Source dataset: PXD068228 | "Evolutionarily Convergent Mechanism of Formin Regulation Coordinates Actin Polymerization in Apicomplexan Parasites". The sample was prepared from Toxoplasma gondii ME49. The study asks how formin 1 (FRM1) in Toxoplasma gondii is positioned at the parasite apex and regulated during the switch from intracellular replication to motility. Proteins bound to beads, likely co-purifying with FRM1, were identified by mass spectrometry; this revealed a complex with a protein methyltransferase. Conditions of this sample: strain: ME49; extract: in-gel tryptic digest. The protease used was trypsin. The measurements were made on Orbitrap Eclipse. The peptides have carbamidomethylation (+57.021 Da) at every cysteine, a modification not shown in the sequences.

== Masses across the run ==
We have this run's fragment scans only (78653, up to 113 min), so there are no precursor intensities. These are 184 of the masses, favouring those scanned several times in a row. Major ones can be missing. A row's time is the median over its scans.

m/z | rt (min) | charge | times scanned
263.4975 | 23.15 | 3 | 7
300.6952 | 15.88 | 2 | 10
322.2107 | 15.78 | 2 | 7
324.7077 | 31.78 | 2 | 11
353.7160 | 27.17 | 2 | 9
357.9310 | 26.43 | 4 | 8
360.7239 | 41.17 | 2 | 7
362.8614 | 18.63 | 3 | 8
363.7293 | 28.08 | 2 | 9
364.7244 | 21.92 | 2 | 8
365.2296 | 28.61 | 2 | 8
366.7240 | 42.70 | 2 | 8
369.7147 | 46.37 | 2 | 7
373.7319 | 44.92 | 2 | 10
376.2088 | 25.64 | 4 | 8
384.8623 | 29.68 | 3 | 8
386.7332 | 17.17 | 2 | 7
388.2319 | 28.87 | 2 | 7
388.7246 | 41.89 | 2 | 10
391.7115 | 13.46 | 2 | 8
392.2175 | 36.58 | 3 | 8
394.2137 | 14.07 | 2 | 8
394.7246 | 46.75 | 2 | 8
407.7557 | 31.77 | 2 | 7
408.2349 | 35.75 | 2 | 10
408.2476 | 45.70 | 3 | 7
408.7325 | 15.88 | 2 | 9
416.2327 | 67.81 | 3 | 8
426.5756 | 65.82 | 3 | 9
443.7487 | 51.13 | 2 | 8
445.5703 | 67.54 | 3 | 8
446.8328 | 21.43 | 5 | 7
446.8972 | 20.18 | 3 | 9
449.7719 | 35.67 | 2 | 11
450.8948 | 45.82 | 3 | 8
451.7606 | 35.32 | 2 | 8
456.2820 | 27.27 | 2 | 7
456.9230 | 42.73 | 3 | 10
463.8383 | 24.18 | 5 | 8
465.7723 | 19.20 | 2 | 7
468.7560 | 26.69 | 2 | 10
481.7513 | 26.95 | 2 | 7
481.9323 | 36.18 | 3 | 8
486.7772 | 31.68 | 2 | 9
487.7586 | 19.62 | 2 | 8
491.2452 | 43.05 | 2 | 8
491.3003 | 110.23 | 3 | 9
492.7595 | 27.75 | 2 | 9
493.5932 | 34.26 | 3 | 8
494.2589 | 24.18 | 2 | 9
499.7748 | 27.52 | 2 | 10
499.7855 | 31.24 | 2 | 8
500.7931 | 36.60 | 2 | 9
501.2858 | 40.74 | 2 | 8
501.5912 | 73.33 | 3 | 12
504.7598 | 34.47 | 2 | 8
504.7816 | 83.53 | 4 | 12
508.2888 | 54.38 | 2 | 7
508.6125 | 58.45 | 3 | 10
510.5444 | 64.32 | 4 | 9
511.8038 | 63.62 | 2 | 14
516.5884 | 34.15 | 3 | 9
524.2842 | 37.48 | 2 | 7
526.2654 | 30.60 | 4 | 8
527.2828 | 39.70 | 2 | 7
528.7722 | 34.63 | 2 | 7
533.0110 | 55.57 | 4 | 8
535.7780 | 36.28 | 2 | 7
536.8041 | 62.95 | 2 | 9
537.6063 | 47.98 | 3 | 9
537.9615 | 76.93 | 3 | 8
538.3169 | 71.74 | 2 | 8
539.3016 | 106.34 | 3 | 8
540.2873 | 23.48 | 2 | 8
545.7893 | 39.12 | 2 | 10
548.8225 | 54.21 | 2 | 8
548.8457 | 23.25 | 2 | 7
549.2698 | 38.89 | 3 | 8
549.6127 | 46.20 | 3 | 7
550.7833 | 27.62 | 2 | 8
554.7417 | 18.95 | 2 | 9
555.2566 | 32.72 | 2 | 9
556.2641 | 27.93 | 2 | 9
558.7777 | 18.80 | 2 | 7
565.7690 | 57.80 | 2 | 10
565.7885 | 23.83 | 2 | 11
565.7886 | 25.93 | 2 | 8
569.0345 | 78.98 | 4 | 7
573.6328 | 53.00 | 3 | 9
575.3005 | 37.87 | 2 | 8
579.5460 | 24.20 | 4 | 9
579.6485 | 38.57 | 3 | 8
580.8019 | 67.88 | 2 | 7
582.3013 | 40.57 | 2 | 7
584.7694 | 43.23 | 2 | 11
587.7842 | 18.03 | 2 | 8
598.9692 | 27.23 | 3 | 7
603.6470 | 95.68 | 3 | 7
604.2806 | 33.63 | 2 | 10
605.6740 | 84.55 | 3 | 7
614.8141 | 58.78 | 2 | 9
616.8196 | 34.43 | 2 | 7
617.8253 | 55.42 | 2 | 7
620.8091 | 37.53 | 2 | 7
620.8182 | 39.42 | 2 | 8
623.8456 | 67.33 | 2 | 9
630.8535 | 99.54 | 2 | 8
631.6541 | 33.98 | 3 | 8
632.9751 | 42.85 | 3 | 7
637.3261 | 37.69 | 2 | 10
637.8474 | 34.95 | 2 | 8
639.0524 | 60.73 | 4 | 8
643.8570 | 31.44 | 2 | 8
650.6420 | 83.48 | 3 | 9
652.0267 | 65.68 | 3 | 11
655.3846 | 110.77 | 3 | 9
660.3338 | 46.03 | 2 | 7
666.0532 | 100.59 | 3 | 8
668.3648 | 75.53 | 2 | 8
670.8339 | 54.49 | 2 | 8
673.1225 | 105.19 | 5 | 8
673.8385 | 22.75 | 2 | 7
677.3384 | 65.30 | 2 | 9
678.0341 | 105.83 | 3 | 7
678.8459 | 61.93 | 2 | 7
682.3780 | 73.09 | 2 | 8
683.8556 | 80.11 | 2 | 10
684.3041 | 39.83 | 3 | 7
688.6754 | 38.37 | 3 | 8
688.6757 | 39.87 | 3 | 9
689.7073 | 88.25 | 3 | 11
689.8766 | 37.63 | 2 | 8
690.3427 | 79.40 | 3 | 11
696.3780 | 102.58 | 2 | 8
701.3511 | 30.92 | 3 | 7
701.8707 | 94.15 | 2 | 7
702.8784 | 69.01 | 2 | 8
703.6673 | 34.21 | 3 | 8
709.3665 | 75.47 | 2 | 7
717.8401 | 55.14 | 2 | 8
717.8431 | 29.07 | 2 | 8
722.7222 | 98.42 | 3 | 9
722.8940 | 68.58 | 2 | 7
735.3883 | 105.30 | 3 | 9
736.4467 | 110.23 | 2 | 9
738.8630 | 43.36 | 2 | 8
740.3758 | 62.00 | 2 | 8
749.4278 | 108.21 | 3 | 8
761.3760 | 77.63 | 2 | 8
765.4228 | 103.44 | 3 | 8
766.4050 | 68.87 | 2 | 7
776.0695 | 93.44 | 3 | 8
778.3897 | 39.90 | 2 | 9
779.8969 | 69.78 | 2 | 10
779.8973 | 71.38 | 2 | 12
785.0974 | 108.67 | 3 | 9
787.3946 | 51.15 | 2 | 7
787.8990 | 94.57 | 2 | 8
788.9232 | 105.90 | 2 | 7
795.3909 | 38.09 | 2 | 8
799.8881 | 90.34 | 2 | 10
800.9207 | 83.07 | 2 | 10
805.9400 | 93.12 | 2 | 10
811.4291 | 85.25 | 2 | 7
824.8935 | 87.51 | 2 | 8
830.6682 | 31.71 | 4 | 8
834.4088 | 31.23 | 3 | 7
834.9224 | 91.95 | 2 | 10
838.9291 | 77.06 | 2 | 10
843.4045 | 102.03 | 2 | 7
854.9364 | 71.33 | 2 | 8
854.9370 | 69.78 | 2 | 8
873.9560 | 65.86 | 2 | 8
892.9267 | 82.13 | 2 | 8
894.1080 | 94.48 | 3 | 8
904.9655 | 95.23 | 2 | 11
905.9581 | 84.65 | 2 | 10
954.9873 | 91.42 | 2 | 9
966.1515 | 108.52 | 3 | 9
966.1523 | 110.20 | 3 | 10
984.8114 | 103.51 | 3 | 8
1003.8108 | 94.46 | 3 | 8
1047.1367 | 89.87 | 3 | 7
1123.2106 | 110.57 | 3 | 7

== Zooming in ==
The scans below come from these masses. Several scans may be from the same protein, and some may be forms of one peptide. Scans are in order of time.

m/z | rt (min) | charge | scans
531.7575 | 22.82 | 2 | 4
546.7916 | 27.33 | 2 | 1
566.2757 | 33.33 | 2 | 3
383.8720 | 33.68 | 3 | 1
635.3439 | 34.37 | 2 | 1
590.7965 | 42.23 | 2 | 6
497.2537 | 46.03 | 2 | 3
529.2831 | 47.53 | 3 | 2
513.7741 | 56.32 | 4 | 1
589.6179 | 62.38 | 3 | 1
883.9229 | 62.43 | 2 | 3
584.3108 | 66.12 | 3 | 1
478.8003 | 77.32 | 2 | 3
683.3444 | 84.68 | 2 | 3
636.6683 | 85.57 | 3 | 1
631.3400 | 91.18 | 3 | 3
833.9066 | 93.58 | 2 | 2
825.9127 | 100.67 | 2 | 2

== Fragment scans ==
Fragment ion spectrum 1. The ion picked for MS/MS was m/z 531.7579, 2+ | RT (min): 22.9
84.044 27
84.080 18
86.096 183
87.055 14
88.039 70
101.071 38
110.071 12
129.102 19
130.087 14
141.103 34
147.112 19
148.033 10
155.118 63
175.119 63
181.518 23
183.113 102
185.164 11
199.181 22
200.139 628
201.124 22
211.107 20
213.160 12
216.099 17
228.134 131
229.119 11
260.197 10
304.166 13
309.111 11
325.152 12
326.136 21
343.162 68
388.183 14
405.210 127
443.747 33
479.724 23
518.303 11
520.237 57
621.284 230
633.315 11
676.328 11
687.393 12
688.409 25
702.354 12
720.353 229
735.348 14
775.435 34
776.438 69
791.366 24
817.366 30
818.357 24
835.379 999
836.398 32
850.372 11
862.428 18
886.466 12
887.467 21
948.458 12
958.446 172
Identified fragments:
  175.119 y1
  405.210 y3
  520.237 y4
  621.284 y5
  720.353 y6
  835.379 y7
  948.458 y8
  228.134 b2
  343.162 b3
  388.183 y3-17
  817.366 y7-18
  818.357 y7-17
  211.107 b2-17
  325.152 b3-18
  326.136 b3-17
  87.055 a1
  200.139 a2
  183.113 int VT-18
  201.124 int VT
  229.119 int ID
  84.044 immonium E-18
  86.096 immonium L/I
  88.039 immonium D
Leading candidate: NIDVTDTER
Conf.: secure, 99%

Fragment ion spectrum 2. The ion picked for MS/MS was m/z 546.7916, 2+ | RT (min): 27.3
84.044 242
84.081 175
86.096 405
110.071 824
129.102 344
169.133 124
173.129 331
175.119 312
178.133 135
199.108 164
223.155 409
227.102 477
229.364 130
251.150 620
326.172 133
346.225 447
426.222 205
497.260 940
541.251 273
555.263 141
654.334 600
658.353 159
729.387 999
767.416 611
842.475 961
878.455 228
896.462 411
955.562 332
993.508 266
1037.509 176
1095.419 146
Identified fragments:
  175.119 y1
  426.222 y3
  541.251 y4
  654.334 y5
  767.416 y6
  896.462 y7
  993.508 y8
  497.260 y8^2
  326.172 b3
  878.455 y7-18
  169.133 a2
  199.108 int PE-28
  227.102 int PE
  84.044 immonium E-18
  86.096 immonium L/I
  110.071 immonium H
Leading candidate: VPEILDNHR
Conf.: secure, 99%

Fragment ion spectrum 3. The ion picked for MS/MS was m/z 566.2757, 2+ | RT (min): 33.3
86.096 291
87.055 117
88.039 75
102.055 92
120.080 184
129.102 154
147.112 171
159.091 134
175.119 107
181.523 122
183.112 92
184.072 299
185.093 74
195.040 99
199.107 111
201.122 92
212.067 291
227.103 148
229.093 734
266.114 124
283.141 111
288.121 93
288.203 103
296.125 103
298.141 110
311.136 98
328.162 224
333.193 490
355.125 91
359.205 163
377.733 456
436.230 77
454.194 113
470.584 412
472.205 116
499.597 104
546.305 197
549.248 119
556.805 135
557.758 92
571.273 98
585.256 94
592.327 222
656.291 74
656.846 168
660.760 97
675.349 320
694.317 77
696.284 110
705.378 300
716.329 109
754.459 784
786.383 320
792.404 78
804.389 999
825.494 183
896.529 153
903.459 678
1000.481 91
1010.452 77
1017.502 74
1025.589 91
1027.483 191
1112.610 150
Identified fragments:
  147.112 y1
  333.193 y2
  546.305 y4
  675.349 y5
  804.389 y6
  903.459 y7
  1017.502 y8
  229.093 b2
  328.162 b3
  129.102 y1-18
  786.383 y6-18
  1000.481 y8-17
  212.067 b2-17
  311.136 b3-17
  87.055 a1
  557.758 prec-17^2
  472.205 int NVEE
  102.055 immonium E
  159.091 immonium W
Leading candidate: NNVEENVWK
Conf.: secure, 99%

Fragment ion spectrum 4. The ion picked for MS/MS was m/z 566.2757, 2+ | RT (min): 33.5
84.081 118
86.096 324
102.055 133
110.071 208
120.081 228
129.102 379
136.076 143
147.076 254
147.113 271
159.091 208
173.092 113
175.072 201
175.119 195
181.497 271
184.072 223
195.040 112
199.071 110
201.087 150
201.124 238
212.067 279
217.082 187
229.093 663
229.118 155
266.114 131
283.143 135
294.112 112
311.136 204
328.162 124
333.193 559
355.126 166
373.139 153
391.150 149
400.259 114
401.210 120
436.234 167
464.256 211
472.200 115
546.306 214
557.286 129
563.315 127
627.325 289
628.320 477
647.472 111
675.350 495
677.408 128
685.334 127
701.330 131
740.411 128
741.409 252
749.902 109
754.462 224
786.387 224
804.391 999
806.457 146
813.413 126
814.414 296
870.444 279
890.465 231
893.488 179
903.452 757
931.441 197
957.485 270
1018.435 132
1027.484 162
Same precursor as scan 3 and at about the same time. Recurring here: that scan's b2, b3, y1, y2, y4, y5, y6 and y7.
Identified fragments:
  147.113 y1
  333.193 y2
  546.306 y4
  675.350 y5
  804.391 y6
  903.452 y7
  229.093 b2
  328.162 b3
  129.102 y1-18
  786.387 y6-18
  212.067 b2-17
  311.136 b3-17
  355.126 int EEN-18
  373.139 int EEN
  84.081 immonium K-17
  102.055 immonium E
  159.091 immonium W
Leading candidate: NNVEENVWK
Conf.: secure, 99%

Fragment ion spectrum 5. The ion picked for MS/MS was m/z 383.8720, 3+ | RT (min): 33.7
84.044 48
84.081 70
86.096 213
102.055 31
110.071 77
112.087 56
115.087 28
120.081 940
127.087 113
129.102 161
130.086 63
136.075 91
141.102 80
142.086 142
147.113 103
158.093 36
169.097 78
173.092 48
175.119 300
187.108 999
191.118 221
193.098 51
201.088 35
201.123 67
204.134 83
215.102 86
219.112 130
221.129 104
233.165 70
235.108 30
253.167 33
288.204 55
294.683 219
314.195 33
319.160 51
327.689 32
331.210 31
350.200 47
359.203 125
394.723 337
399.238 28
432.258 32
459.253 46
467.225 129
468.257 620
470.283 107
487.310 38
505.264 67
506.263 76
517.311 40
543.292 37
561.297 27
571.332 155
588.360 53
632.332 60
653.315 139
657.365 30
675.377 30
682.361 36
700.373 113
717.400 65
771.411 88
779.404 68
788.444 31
Identified fragments:
  175.119 y1
  487.310 y4
  588.360 y5
  294.683 y5^2
  717.400 y6
  359.203 y6^2
  788.444 y7
  394.723 y7^2
  468.257 y8^2
  215.102 b2
  158.093 y1-17
  314.195 y2-17
  470.283 y4-17
  571.332 y5-17
  700.373 y6-17
  350.200 y6-18^2
  771.411 y7-17
  459.253 y8-18^2
  187.108 a2
  173.092 int AE-28
  191.118 int FA-28
  201.088 int AE
  219.112 int FA
  84.044 immonium E-18
  102.055 immonium E
  112.087 immonium R-17
  120.081 immonium F
Leading candidate: DVFAETGVRR
Conf.: secure, 99%

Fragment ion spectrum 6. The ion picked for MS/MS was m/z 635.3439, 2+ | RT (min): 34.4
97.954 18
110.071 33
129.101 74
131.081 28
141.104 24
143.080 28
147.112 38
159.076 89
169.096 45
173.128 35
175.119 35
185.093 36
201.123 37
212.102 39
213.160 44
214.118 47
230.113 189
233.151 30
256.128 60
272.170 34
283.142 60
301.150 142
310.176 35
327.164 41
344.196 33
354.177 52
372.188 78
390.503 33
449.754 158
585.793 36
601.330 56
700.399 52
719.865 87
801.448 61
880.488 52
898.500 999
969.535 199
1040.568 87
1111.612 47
Identified fragments:
  175.119 y1
  272.170 y2
  601.330 y5
  700.399 y6
  801.448 y7
  898.500 y8
  449.754 y8^2
  969.535 y9
  1040.568 y10
  1111.612 y11
  159.076 b2
  230.113 b3
  301.150 b4
  372.188 b5
  880.488 y8-18
  212.102 b3-18
  283.142 b4-18
  354.177 b5-18
  131.081 a2
  344.196 a5
  143.080 int AA
  169.096 int AP
  173.128 int TV-28
  201.123 int TV
  214.118 int AAA
Leading candidate: SAAAAPTVETVPR
Conf.: secure, 99%

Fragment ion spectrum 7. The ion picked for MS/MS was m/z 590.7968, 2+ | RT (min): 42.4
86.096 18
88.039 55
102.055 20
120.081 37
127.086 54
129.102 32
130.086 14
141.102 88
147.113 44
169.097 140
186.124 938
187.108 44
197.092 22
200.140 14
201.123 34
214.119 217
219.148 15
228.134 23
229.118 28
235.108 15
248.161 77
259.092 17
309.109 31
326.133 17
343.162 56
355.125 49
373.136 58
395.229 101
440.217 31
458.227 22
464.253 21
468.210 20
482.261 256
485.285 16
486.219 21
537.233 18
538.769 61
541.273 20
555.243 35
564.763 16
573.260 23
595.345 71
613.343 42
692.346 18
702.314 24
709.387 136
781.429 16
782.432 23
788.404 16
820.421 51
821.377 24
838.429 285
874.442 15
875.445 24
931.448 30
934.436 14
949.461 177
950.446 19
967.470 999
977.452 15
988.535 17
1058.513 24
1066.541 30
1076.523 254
Identified fragments:
  147.113 y1
  248.161 y2
  395.229 y3
  482.261 y4
  595.345 y5
  709.387 y6
  838.429 y7
  967.470 y8
  1066.541 y9
  214.119 b2
  343.162 b3
  129.102 y1-18
  130.086 y1-17
  464.253 y4-18
  820.421 y7-18
  949.461 y8-18
  950.446 y8-17
  197.092 b2-17
  326.133 b3-17
  186.124 a2
  200.140 int NI-28
  201.123 int IS
  228.134 int NI
  229.118 int VE
  235.108 int SF
  259.092 int EE
  355.125 int EEN-18
  373.136 int EEN
  486.219 int EENI
  86.096 immonium L/I
  102.055 immonium E
  120.081 immonium F
Leading candidate: NVEENISFTK
Conf.: secure, 99%
Likely co-fragmented peptide: RLTNQPALSFVGEHAK [z=3] - b4 485.285, y5 541.273, b5 613.343, b7 781.429, y8 874.442

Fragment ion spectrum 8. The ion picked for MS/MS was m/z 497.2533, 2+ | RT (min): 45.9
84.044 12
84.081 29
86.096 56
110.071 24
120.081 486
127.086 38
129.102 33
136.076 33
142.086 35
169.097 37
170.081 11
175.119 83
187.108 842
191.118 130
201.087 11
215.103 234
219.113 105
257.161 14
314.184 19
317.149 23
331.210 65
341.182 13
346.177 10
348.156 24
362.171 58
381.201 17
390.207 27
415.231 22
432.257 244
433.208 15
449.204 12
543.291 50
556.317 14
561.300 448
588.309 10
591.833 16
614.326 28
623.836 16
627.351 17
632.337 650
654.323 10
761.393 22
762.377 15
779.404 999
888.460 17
Relative to scan 5, the neutral mass is about 156.10 Da lighter. The peaks in common include that scan's b2 and y1. Shifted by that mass, divided by the ion's charge: scan 5's y4 to 331.210 (y3 here), y5 to 432.257 (y4 here), y6 to 561.300 (y5 here), y7 to 632.337 (y6 here), y8^2 to 390.207 (y7^2 here).
Identified fragments:
  175.119 y1
  331.210 y3
  432.257 y4
  561.300 y5
  632.337 y6
  779.404 y7
  390.207 y7^2
  215.103 b2
  362.171 b3
  433.208 b4
  257.161 y2-17
  314.184 y3-17
  415.231 y4-17
  543.291 y5-18
  614.326 y6-18
  761.393 y7-18
  762.377 y7-17
  381.201 y7-18^2
  187.108 a2
  191.118 int FA-28
  201.087 int AE
  219.113 int FA
  348.156 int FAE
  449.204 int FAET
  84.044 immonium E-18
  120.081 immonium F
Leading candidate: DVFAETGVR
Conf.: secure, 99%

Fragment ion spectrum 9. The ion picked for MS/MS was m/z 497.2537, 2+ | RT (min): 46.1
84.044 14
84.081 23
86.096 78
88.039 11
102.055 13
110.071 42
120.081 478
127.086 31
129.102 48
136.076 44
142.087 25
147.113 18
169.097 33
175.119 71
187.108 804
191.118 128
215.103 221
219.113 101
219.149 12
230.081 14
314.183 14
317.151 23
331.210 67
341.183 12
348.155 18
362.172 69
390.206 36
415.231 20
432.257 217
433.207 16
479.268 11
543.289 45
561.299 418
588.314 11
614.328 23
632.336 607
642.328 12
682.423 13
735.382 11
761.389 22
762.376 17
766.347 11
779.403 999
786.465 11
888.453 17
The same precursor as scan 8 and at about the same time. Shared peaks include scan 8's b4, y1, y3, y4, y5, y6, y7 and y7^2.
Identified fragments:
  175.119 y1
  331.210 y3
  432.257 y4
  561.299 y5
  632.336 y6
  779.403 y7
  390.206 y7^2
  215.103 b2
  362.172 b3
  433.207 b4
  314.183 y3-17
  415.231 y4-17
  543.289 y5-18
  614.328 y6-18
  761.389 y7-18
  762.376 y7-17
  88.039 a1
  187.108 a2
  191.118 int FA-28
  219.113 int FA
  348.155 int FAE
  84.044 immonium E-18
  102.055 immonium E
  120.081 immonium F
Leading candidate: DVFAETGVR
Conf.: secure, 99%

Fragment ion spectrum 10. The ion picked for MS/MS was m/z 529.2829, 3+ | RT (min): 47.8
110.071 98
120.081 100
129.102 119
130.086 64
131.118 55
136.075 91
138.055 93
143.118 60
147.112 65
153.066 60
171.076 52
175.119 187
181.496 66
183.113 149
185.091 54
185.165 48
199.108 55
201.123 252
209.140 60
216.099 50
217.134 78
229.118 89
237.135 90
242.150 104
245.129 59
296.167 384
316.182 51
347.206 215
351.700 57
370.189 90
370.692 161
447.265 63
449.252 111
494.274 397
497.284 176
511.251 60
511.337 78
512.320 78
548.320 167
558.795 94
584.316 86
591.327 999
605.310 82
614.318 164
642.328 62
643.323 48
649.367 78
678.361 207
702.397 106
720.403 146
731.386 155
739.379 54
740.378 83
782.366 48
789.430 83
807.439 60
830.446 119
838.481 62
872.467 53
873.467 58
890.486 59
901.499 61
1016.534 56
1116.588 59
Identified fragments:
  175.119 y1
  347.206 y3
  494.274 y4
  591.327 y5
  296.167 y5^2
  678.361 y6
  199.108 b2
  449.252 b4
  548.320 b5
  649.367 b6
  720.403 b7
  807.439 b8
  511.251 y10-17^2
  316.182 b6-18^2
  702.397 b7-18
  351.700 b7-18^2
  789.430 b8-18
  890.486 b9-18
  183.113 int VT-18
  185.091 int SP
  201.123 int VT
  209.140 int HV-28
  217.134 int PF-28
  237.135 int HV
  245.129 int PF
  110.071 immonium H
  120.081 immonium F
Leading candidate: TPIHVTASTSPFATR
Conf.: secure, 99%

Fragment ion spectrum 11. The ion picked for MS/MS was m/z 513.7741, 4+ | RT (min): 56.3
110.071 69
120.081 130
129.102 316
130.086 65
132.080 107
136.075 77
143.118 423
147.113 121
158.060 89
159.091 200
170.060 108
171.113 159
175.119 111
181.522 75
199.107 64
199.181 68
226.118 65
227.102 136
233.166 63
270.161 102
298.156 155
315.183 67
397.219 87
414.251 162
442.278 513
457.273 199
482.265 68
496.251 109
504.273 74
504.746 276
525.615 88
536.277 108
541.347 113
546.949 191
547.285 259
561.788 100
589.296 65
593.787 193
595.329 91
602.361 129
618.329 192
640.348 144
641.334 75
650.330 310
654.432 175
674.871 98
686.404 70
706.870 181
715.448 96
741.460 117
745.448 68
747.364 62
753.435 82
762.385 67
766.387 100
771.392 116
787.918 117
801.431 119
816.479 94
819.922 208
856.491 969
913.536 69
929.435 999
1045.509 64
Identified fragments:
  147.113 y1
  536.277 y4
  593.787 y9^2
  650.330 y10^2
  706.870 y11^2
  771.392 y12^2
  819.922 y13^2
  546.949 y13^3
  315.183 b2
  414.251 b3
  640.348 b5
  753.435 b6
  129.102 y1-18
  130.086 y1-17
  561.788 y9-64^2
  618.329 y10-64^2
  674.871 y11-64^2
  762.385 y12-18^2
  787.918 y13-64^2
  298.156 b2-17
  482.265 b8-18^2
  110.071 immonium H
  159.091 immonium W
  547.285 y13^3 13C
Leading candidate: WKVPEILDNHRQELM(+15.99)K
Conf.: secure, 99%

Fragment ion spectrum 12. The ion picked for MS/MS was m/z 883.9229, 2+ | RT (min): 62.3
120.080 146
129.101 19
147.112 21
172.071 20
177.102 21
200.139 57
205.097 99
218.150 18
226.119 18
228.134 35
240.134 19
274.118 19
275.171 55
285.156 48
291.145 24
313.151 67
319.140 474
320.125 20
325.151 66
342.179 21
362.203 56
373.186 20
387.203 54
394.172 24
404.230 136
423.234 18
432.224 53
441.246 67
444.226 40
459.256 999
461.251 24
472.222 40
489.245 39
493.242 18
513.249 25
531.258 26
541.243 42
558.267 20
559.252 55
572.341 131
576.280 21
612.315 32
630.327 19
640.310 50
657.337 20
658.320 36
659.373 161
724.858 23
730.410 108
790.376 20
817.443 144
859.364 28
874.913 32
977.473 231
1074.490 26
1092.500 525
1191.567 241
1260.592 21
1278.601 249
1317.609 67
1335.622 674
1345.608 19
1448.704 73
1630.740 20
Identified fragments:
  147.112 y1
  218.150 y2
  275.171 y3
  362.203 y4
  459.256 y5
  572.341 y6
  659.373 y7
  730.410 y8
  817.443 y9
  977.473 y10
  1092.500 y11
  1191.567 y12
  1278.601 y13
  1335.622 y14
  1448.704 y15
  724.858 y15^2
  205.097 b2
  319.140 b3
  432.224 b4
  489.245 b5
  576.280 b6
  790.376 b8
  129.101 y1-18
  200.139 y2-18
  441.246 y5-18
  1074.490 y11-18
  1260.592 y13-18
  1317.609 y14-18
  472.222 b5-17
  558.267 b6-18
  559.252 b6-17
  657.337 b7-18
  658.320 b7-17
  177.102 a2
  291.145 a3
  404.230 a4
  461.251 a5
  874.913 prec-18^2
  172.071 int GN
  228.134 int NL
  285.156 int GNL
  313.151 int PSGA
  342.179 int GNLG
  120.080 immonium F
Leading candidate: FGNLGSVDCSASLPSGAK
Conf.: secure, 99%

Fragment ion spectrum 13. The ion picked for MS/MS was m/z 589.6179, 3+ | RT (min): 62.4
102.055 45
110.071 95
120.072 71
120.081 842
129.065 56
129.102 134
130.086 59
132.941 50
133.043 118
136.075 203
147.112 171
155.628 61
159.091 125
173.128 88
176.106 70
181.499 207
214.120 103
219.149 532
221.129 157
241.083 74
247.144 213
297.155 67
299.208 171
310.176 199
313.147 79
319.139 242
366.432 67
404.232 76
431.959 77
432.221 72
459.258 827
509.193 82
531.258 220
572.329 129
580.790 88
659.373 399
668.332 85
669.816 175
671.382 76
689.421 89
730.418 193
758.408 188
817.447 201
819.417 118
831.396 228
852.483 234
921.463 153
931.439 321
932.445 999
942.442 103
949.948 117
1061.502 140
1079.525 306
The same neutral mass as scan 12, in a different charge state and at about the same time. The peaks in common include scan 12's b3, b4, y1, y5, y6, y7, y8 and y9.
Identified fragments:
  147.112 y1
  459.258 y5
  572.329 y6
  659.373 y7
  730.418 y8
  817.447 y9
  319.139 b3
  432.221 b4
  129.102 y1-18
  130.086 y1-17
  221.129 y5-18^2
  404.232 a4
  120.081 immonium F
  133.043 immonium C(cam)
Leading candidate: FGNLGSVDCSASLPSGAK
Conf.: probable, 90%

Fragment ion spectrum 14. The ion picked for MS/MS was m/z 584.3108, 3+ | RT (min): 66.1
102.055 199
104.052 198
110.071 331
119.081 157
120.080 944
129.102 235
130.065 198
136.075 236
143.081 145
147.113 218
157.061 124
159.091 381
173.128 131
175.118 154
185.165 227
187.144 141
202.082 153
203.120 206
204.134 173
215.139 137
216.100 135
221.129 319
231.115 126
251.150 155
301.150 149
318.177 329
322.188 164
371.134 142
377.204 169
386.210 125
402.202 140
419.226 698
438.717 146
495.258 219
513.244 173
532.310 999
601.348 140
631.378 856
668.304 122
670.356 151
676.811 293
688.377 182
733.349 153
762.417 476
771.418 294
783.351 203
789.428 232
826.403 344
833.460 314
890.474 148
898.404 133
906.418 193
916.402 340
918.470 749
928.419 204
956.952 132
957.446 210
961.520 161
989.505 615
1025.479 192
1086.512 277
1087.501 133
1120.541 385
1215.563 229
Identified fragments:
  147.113 y1
  204.134 y2
  318.177 y3
  419.226 y4
  532.310 y5
  631.378 y6
  762.417 y7
  833.460 y8
  601.348 b5
  688.377 b6
  789.428 b7
  918.470 b8
  989.505 b9
  495.258 b9^2
  1120.541 b10
  129.102 y1-18
  301.150 y3-17
  402.202 y4-17
  771.418 b7-18
  386.210 b7-18^2
  890.474 a8
  187.144 int IT-28
  203.120 int MV-28
  215.139 int IT
  216.100 int TN
  231.115 int MV
  102.055 immonium E
  104.052 immonium M
  120.080 immonium F
Leading candidate: FRIPSSTEAMVITNGK
Conf.: secure, 99%

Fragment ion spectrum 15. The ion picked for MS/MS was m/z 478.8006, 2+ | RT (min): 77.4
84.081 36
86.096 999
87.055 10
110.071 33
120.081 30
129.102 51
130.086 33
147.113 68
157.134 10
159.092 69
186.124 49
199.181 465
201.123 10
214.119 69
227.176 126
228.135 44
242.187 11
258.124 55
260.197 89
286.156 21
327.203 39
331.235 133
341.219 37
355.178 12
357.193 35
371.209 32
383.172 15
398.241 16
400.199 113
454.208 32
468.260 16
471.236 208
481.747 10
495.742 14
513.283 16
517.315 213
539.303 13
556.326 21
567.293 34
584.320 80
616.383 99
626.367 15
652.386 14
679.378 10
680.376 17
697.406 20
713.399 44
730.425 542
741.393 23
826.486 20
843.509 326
Identified fragments:
  147.113 y1
  260.197 y2
  331.235 y3
  517.315 y4
  616.383 y5
  730.425 y6
  843.509 y7
  227.176 b2
  341.219 b3
  626.367 b5
  697.406 b6
  129.102 y1-18
  130.086 y1-17
  242.187 y2-18
  713.399 y6-17
  826.486 y7-17
  680.376 b6-17
  199.181 a2
  186.124 int NV-28
  214.119 int NV
  228.135 int LN
  258.124 int WA
  286.156 int VW
  327.203 int LNV
  357.193 int VWA
  371.209 int WAL
  400.199 int NVW
  471.236 int NVWA
  513.283 int LNVW
  84.081 immonium K-17
  86.096 immonium L/I
  87.055 immonium N
  159.092 immonium W
Leading candidate: ILNVWALK
Conf.: secure, 99%

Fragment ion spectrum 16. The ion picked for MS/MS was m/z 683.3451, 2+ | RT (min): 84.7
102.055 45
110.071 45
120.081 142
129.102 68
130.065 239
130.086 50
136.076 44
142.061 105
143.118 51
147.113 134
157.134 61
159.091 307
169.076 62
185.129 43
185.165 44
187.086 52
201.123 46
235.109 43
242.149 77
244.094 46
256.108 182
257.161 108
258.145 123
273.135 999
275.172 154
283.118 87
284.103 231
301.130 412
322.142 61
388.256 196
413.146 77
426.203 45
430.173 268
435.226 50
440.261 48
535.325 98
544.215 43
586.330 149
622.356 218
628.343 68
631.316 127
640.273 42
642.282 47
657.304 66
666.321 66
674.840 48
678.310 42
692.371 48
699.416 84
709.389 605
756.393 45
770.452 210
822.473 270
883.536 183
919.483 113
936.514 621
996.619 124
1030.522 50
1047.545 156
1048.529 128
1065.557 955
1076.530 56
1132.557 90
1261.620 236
Identified fragments:
  147.113 y1
  275.172 y2
  388.256 y3
  535.325 y4
  622.356 y5
  709.389 y6
  822.473 y7
  936.514 y8
  1065.557 y9
  301.130 b2
  430.173 b3
  544.215 b4
  657.304 b5
  129.102 y1-18
  130.086 y1-17
  257.161 y2-18
  258.145 y2-17
  919.483 y8-17
  1047.545 y9-18
  1048.529 y9-17
  283.118 b2-18
  284.103 b2-17
  413.146 b3-17
  640.273 b5-17
  273.135 a2
  201.123 int LS
  235.109 int SF
  242.149 int LQ
  244.094 int EN
  322.142 int SSF
  435.226 int LSSF
  102.055 immonium E
  120.081 immonium F
  159.091 immonium W
Leading candidate: NWENLSSFLQK
Conf.: secure, 99%

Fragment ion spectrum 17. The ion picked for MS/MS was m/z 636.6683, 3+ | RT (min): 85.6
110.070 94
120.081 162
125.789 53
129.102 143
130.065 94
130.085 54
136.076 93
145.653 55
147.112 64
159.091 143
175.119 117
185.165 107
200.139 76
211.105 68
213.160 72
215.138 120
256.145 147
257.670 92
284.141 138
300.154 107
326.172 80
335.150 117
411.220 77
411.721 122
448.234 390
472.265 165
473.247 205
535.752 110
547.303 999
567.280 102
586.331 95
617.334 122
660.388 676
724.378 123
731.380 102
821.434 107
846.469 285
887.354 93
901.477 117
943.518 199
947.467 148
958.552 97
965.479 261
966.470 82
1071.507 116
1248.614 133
Identified fragments:
  175.119 y1
  335.150 y2
  448.234 y3
  547.303 y4
  660.388 y5
  846.469 y6
  943.518 y7
  472.265 y7^2
  617.334 b5
  411.220 b7^2
  965.479 b9
  1248.614 b11
  901.477 b9-64
  947.467 b9-18
  185.165 int IV-28
  213.160 int IV
  256.145 int PW-28
  284.141 int PW
  120.081 immonium F
  159.091 immonium W
Leading candidate: LKEVM(+15.99)FGGSPWIVLCR
Conf.: secure, 98%

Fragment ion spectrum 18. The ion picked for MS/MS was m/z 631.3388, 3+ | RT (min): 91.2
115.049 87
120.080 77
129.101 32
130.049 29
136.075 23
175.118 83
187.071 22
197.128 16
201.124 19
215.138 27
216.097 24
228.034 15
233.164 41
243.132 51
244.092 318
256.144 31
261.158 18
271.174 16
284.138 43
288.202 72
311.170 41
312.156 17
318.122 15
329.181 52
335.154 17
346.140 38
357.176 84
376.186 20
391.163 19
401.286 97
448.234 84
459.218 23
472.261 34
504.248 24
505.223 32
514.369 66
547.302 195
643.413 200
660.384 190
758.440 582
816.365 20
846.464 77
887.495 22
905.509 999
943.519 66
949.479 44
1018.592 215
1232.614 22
Compared with scan 17, this peptide measures about 15.99 Da lighter. The peaks in common include that scan's y1, y3, y4, y5, y6, y7 and y7^2. Shifted by that mass: that scan's b9 to 949.479, b11 to 1232.614.
Identified fragments:
  175.118 y1
  448.234 y3
  547.302 y4
  660.384 y5
  846.464 y6
  943.519 y7
  472.261 y7^2
  949.479 b9
  1232.614 b11
  318.122 y2-17
  120.080 immonium F
Leading candidate: LKEVMFGGSPWIVLCR
Conf.: probable, 90%

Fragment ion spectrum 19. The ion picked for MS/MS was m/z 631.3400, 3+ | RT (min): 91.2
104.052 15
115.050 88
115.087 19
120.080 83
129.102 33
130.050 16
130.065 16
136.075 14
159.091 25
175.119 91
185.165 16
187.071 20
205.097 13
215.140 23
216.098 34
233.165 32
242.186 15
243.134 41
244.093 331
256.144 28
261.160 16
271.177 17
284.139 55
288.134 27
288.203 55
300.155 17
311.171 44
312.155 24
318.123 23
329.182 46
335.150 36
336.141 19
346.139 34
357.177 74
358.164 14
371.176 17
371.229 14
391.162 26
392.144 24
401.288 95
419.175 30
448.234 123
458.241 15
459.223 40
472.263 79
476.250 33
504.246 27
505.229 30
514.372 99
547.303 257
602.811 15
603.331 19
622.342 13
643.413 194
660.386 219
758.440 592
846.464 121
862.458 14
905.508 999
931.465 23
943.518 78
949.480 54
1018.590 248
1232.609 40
The same precursor as scan 18 and at about the same time. Shared peaks include that scan's b11, y1, y3, y4, y5, y6, y7 and y7^2.
Identified fragments:
  175.119 y1
  335.150 y2
  448.234 y3
  547.303 y4
  660.386 y5
  846.464 y6
  943.518 y7
  472.263 y7^2
  242.186 b2
  371.229 b3
  949.480 b9
  1232.609 b11
  318.123 y2-17
  931.465 b9-18
  104.052 immonium M
  120.080 immonium F
  159.091 immonium W
Leading candidate: LKEVMFGGSPWIVLCR
Conf.: probable, 90%

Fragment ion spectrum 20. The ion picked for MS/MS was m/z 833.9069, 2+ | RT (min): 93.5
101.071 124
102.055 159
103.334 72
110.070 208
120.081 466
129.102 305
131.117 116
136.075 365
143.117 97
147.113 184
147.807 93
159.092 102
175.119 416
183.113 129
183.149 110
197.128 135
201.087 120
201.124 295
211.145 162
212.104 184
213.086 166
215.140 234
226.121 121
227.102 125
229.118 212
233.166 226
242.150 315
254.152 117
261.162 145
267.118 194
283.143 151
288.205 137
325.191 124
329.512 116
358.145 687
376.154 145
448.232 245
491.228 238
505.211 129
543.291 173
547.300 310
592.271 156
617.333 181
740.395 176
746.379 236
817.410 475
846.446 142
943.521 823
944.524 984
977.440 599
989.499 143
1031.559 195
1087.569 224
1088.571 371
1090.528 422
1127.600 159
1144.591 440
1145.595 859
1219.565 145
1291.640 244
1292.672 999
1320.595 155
Compared with scan 17, the neutral mass is about 241.18 Da lighter. Shared peaks include scan 17's y1, y3, y4 and y7. Moved by the same mass: scan 17's b5 to 376.154 (b3 here).
Identified fragments:
  175.119 y1
  448.232 y3
  547.300 y4
  943.521 y7
  1087.569 y9
  1144.591 y10
  229.118 b2
  376.154 b3
  1219.565 b11
  358.145 b3-18
  505.211 b4-18
  102.055 a1
  201.124 a2
  120.081 immonium F
  159.092 immonium W
  944.524 y7 13C
Leading candidate: EVM(+15.99)FGGSPWIVLCR
Conf.: secure, 99%

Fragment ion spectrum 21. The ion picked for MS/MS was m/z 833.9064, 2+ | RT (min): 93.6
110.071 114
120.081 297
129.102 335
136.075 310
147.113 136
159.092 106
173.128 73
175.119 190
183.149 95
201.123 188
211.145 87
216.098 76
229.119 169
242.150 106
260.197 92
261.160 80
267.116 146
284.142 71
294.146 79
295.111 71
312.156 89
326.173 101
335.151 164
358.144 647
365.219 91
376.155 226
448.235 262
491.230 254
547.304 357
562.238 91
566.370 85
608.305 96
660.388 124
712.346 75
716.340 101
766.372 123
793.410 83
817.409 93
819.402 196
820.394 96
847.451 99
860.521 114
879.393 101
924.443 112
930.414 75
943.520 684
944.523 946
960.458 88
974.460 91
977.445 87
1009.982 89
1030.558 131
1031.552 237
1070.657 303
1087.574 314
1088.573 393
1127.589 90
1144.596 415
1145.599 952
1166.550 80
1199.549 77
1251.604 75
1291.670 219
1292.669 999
Same precursor as scan 20 and at about the same time. Shared peaks include scan 20's b2, b3, y1, y3, y4, y7, y9 and y10.
Identified fragments:
  175.119 y1
  335.151 y2
  448.235 y3
  547.304 y4
  660.388 y5
  943.520 y7
  1030.558 y8
  1087.574 y9
  1144.596 y10
  1291.670 y11
  229.119 b2
  376.155 b3
  312.156 b3-64
  358.144 b3-18
  562.238 b5-18
  201.123 a2
  120.081 immonium F
  159.092 immonium W
  1088.573 y9 13C
Leading candidate: EVM(+15.99)FGGSPWIVLCR
Conf.: secure, 99%

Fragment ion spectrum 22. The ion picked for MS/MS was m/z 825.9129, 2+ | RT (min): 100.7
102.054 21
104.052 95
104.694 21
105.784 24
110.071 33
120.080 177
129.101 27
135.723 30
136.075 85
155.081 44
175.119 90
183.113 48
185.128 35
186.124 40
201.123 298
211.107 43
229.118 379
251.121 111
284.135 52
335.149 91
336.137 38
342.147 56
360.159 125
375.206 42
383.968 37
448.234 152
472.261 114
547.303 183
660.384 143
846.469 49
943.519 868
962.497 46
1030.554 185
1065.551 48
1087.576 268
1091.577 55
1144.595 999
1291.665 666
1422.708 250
Relative to scan 21, this peptide measures about 15.99 Da lighter. Recurring here: scan 21's y3, y4, y5, y7, y8, y9, y10 and y11. Moved by the same mass: scan 21's b3 to 360.159.
Identified fragments:
  175.119 y1
  335.149 y2
  448.234 y3
  547.303 y4
  660.384 y5
  846.469 y6
  943.519 y7
  472.261 y7^2
  1030.554 y8
  1087.576 y9
  1144.595 y10
  1291.665 y11
  1422.708 y12
  229.118 b2
  360.159 b3
  211.107 b2-18
  342.147 b3-18
  102.054 a1
  201.123 a2
  336.137 int MFG
  104.052 immonium M
  120.080 immonium F
Leading candidate: EVMFGGSPWIVLCR
Conf.: secure, 99%

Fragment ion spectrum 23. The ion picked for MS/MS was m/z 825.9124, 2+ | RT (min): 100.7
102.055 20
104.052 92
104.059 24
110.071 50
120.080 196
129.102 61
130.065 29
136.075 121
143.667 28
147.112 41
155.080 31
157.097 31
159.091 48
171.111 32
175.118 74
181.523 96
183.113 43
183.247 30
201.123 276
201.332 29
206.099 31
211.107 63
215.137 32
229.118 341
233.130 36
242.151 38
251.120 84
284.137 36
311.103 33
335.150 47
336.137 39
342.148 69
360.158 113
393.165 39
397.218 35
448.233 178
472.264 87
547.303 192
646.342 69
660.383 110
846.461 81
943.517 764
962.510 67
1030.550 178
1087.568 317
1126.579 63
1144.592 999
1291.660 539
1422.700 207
The same precursor as scan 22 and at about the same time. Shared peaks include scan 22's y6, y7, y7^2, y8, y9, y10, y11 and y12.
Identified fragments:
  175.118 y1
  335.150 y2
  448.233 y3
  547.303 y4
  660.383 y5
  846.461 y6
  943.517 y7
  472.264 y7^2
  1030.550 y8
  1087.568 y9
  1144.592 y10
  1291.660 y11
  1422.700 y12
  229.118 b2
  360.158 b3
  1126.579 y10-18
  211.107 b2-18
  342.148 b3-18
  102.055 a1
  201.123 a2
  284.137 int PW
  336.137 int MFG
  104.052 immonium M
  120.080 immonium F
  159.091 immonium W
Leading candidate: EVMFGGSPWIVLCR
Conf.: secure, 99%

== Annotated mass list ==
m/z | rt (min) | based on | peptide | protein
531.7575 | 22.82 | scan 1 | NIDVTDTER | Transmembrane protein (S8G616)
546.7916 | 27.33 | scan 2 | VPEILDNHR | Transmembrane protein (S8G616)
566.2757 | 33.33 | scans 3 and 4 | NNVEENVWK | Transmembrane protein (S8G616)
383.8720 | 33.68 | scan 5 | DVFAETGVRR | Transmembrane protein (S8G616)
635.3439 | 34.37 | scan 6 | SAAAAPTVETVPR | GRA15
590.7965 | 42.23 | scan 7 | NVEENISFTK | Transmembrane protein (S8G616)
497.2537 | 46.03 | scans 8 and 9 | DVFAETGVR | Transmembrane protein (S8G616)
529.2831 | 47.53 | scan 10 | TPIHVTASTSPFATR | GRA15
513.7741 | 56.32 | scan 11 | WKVPEILDNHRQELM(+15.99)K | Transmembrane protein (S8G616)
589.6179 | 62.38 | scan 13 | FGNLGSVDCSASLPSGAK | Transmembrane protein (S8G616)
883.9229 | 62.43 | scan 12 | FGNLGSVDCSASLPSGAK | Transmembrane protein (S8G616)
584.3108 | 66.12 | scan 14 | FRIPSSTEAMVITNGK | Transmembrane protein (S8G616)
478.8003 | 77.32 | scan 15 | ILNVWALK | Transmembrane protein (S8G616)
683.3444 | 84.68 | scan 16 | NWENLSSFLQK | Transmembrane protein (S8G616)
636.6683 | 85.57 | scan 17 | LKEVM(+15.99)FGGSPWIVLCR | Transmembrane protein (S8G616)
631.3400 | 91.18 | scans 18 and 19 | LKEVMFGGSPWIVLCR | Transmembrane protein (S8G616)
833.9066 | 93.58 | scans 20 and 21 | EVM(+15.99)FGGSPWIVLCR | Transmembrane protein (S8G616)
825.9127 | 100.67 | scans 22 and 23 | EVMFGGSPWIVLCR | Transmembrane protein (S8G616)

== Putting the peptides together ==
- Scans 1, 2, 3, 4, 5, 7, 8, 9, 11, 12, 13, 14, 15, 16, 17, 18, 19, 20, 21, 22 and 23: 13 peptides of Transmembrane protein (TGME49_226580, S8G616). These scans cover residues 50-59, 62-70, 103-127, 134-167, 172-187, 191-209 and 217-226 of its 380 residues.
- Scans 6 and 10: 2 peptides of Dense granule protein GRA15 (GRA15, A0A125YGQ9). These scans cover residues 144-158 and 245-257 of its 550 residues.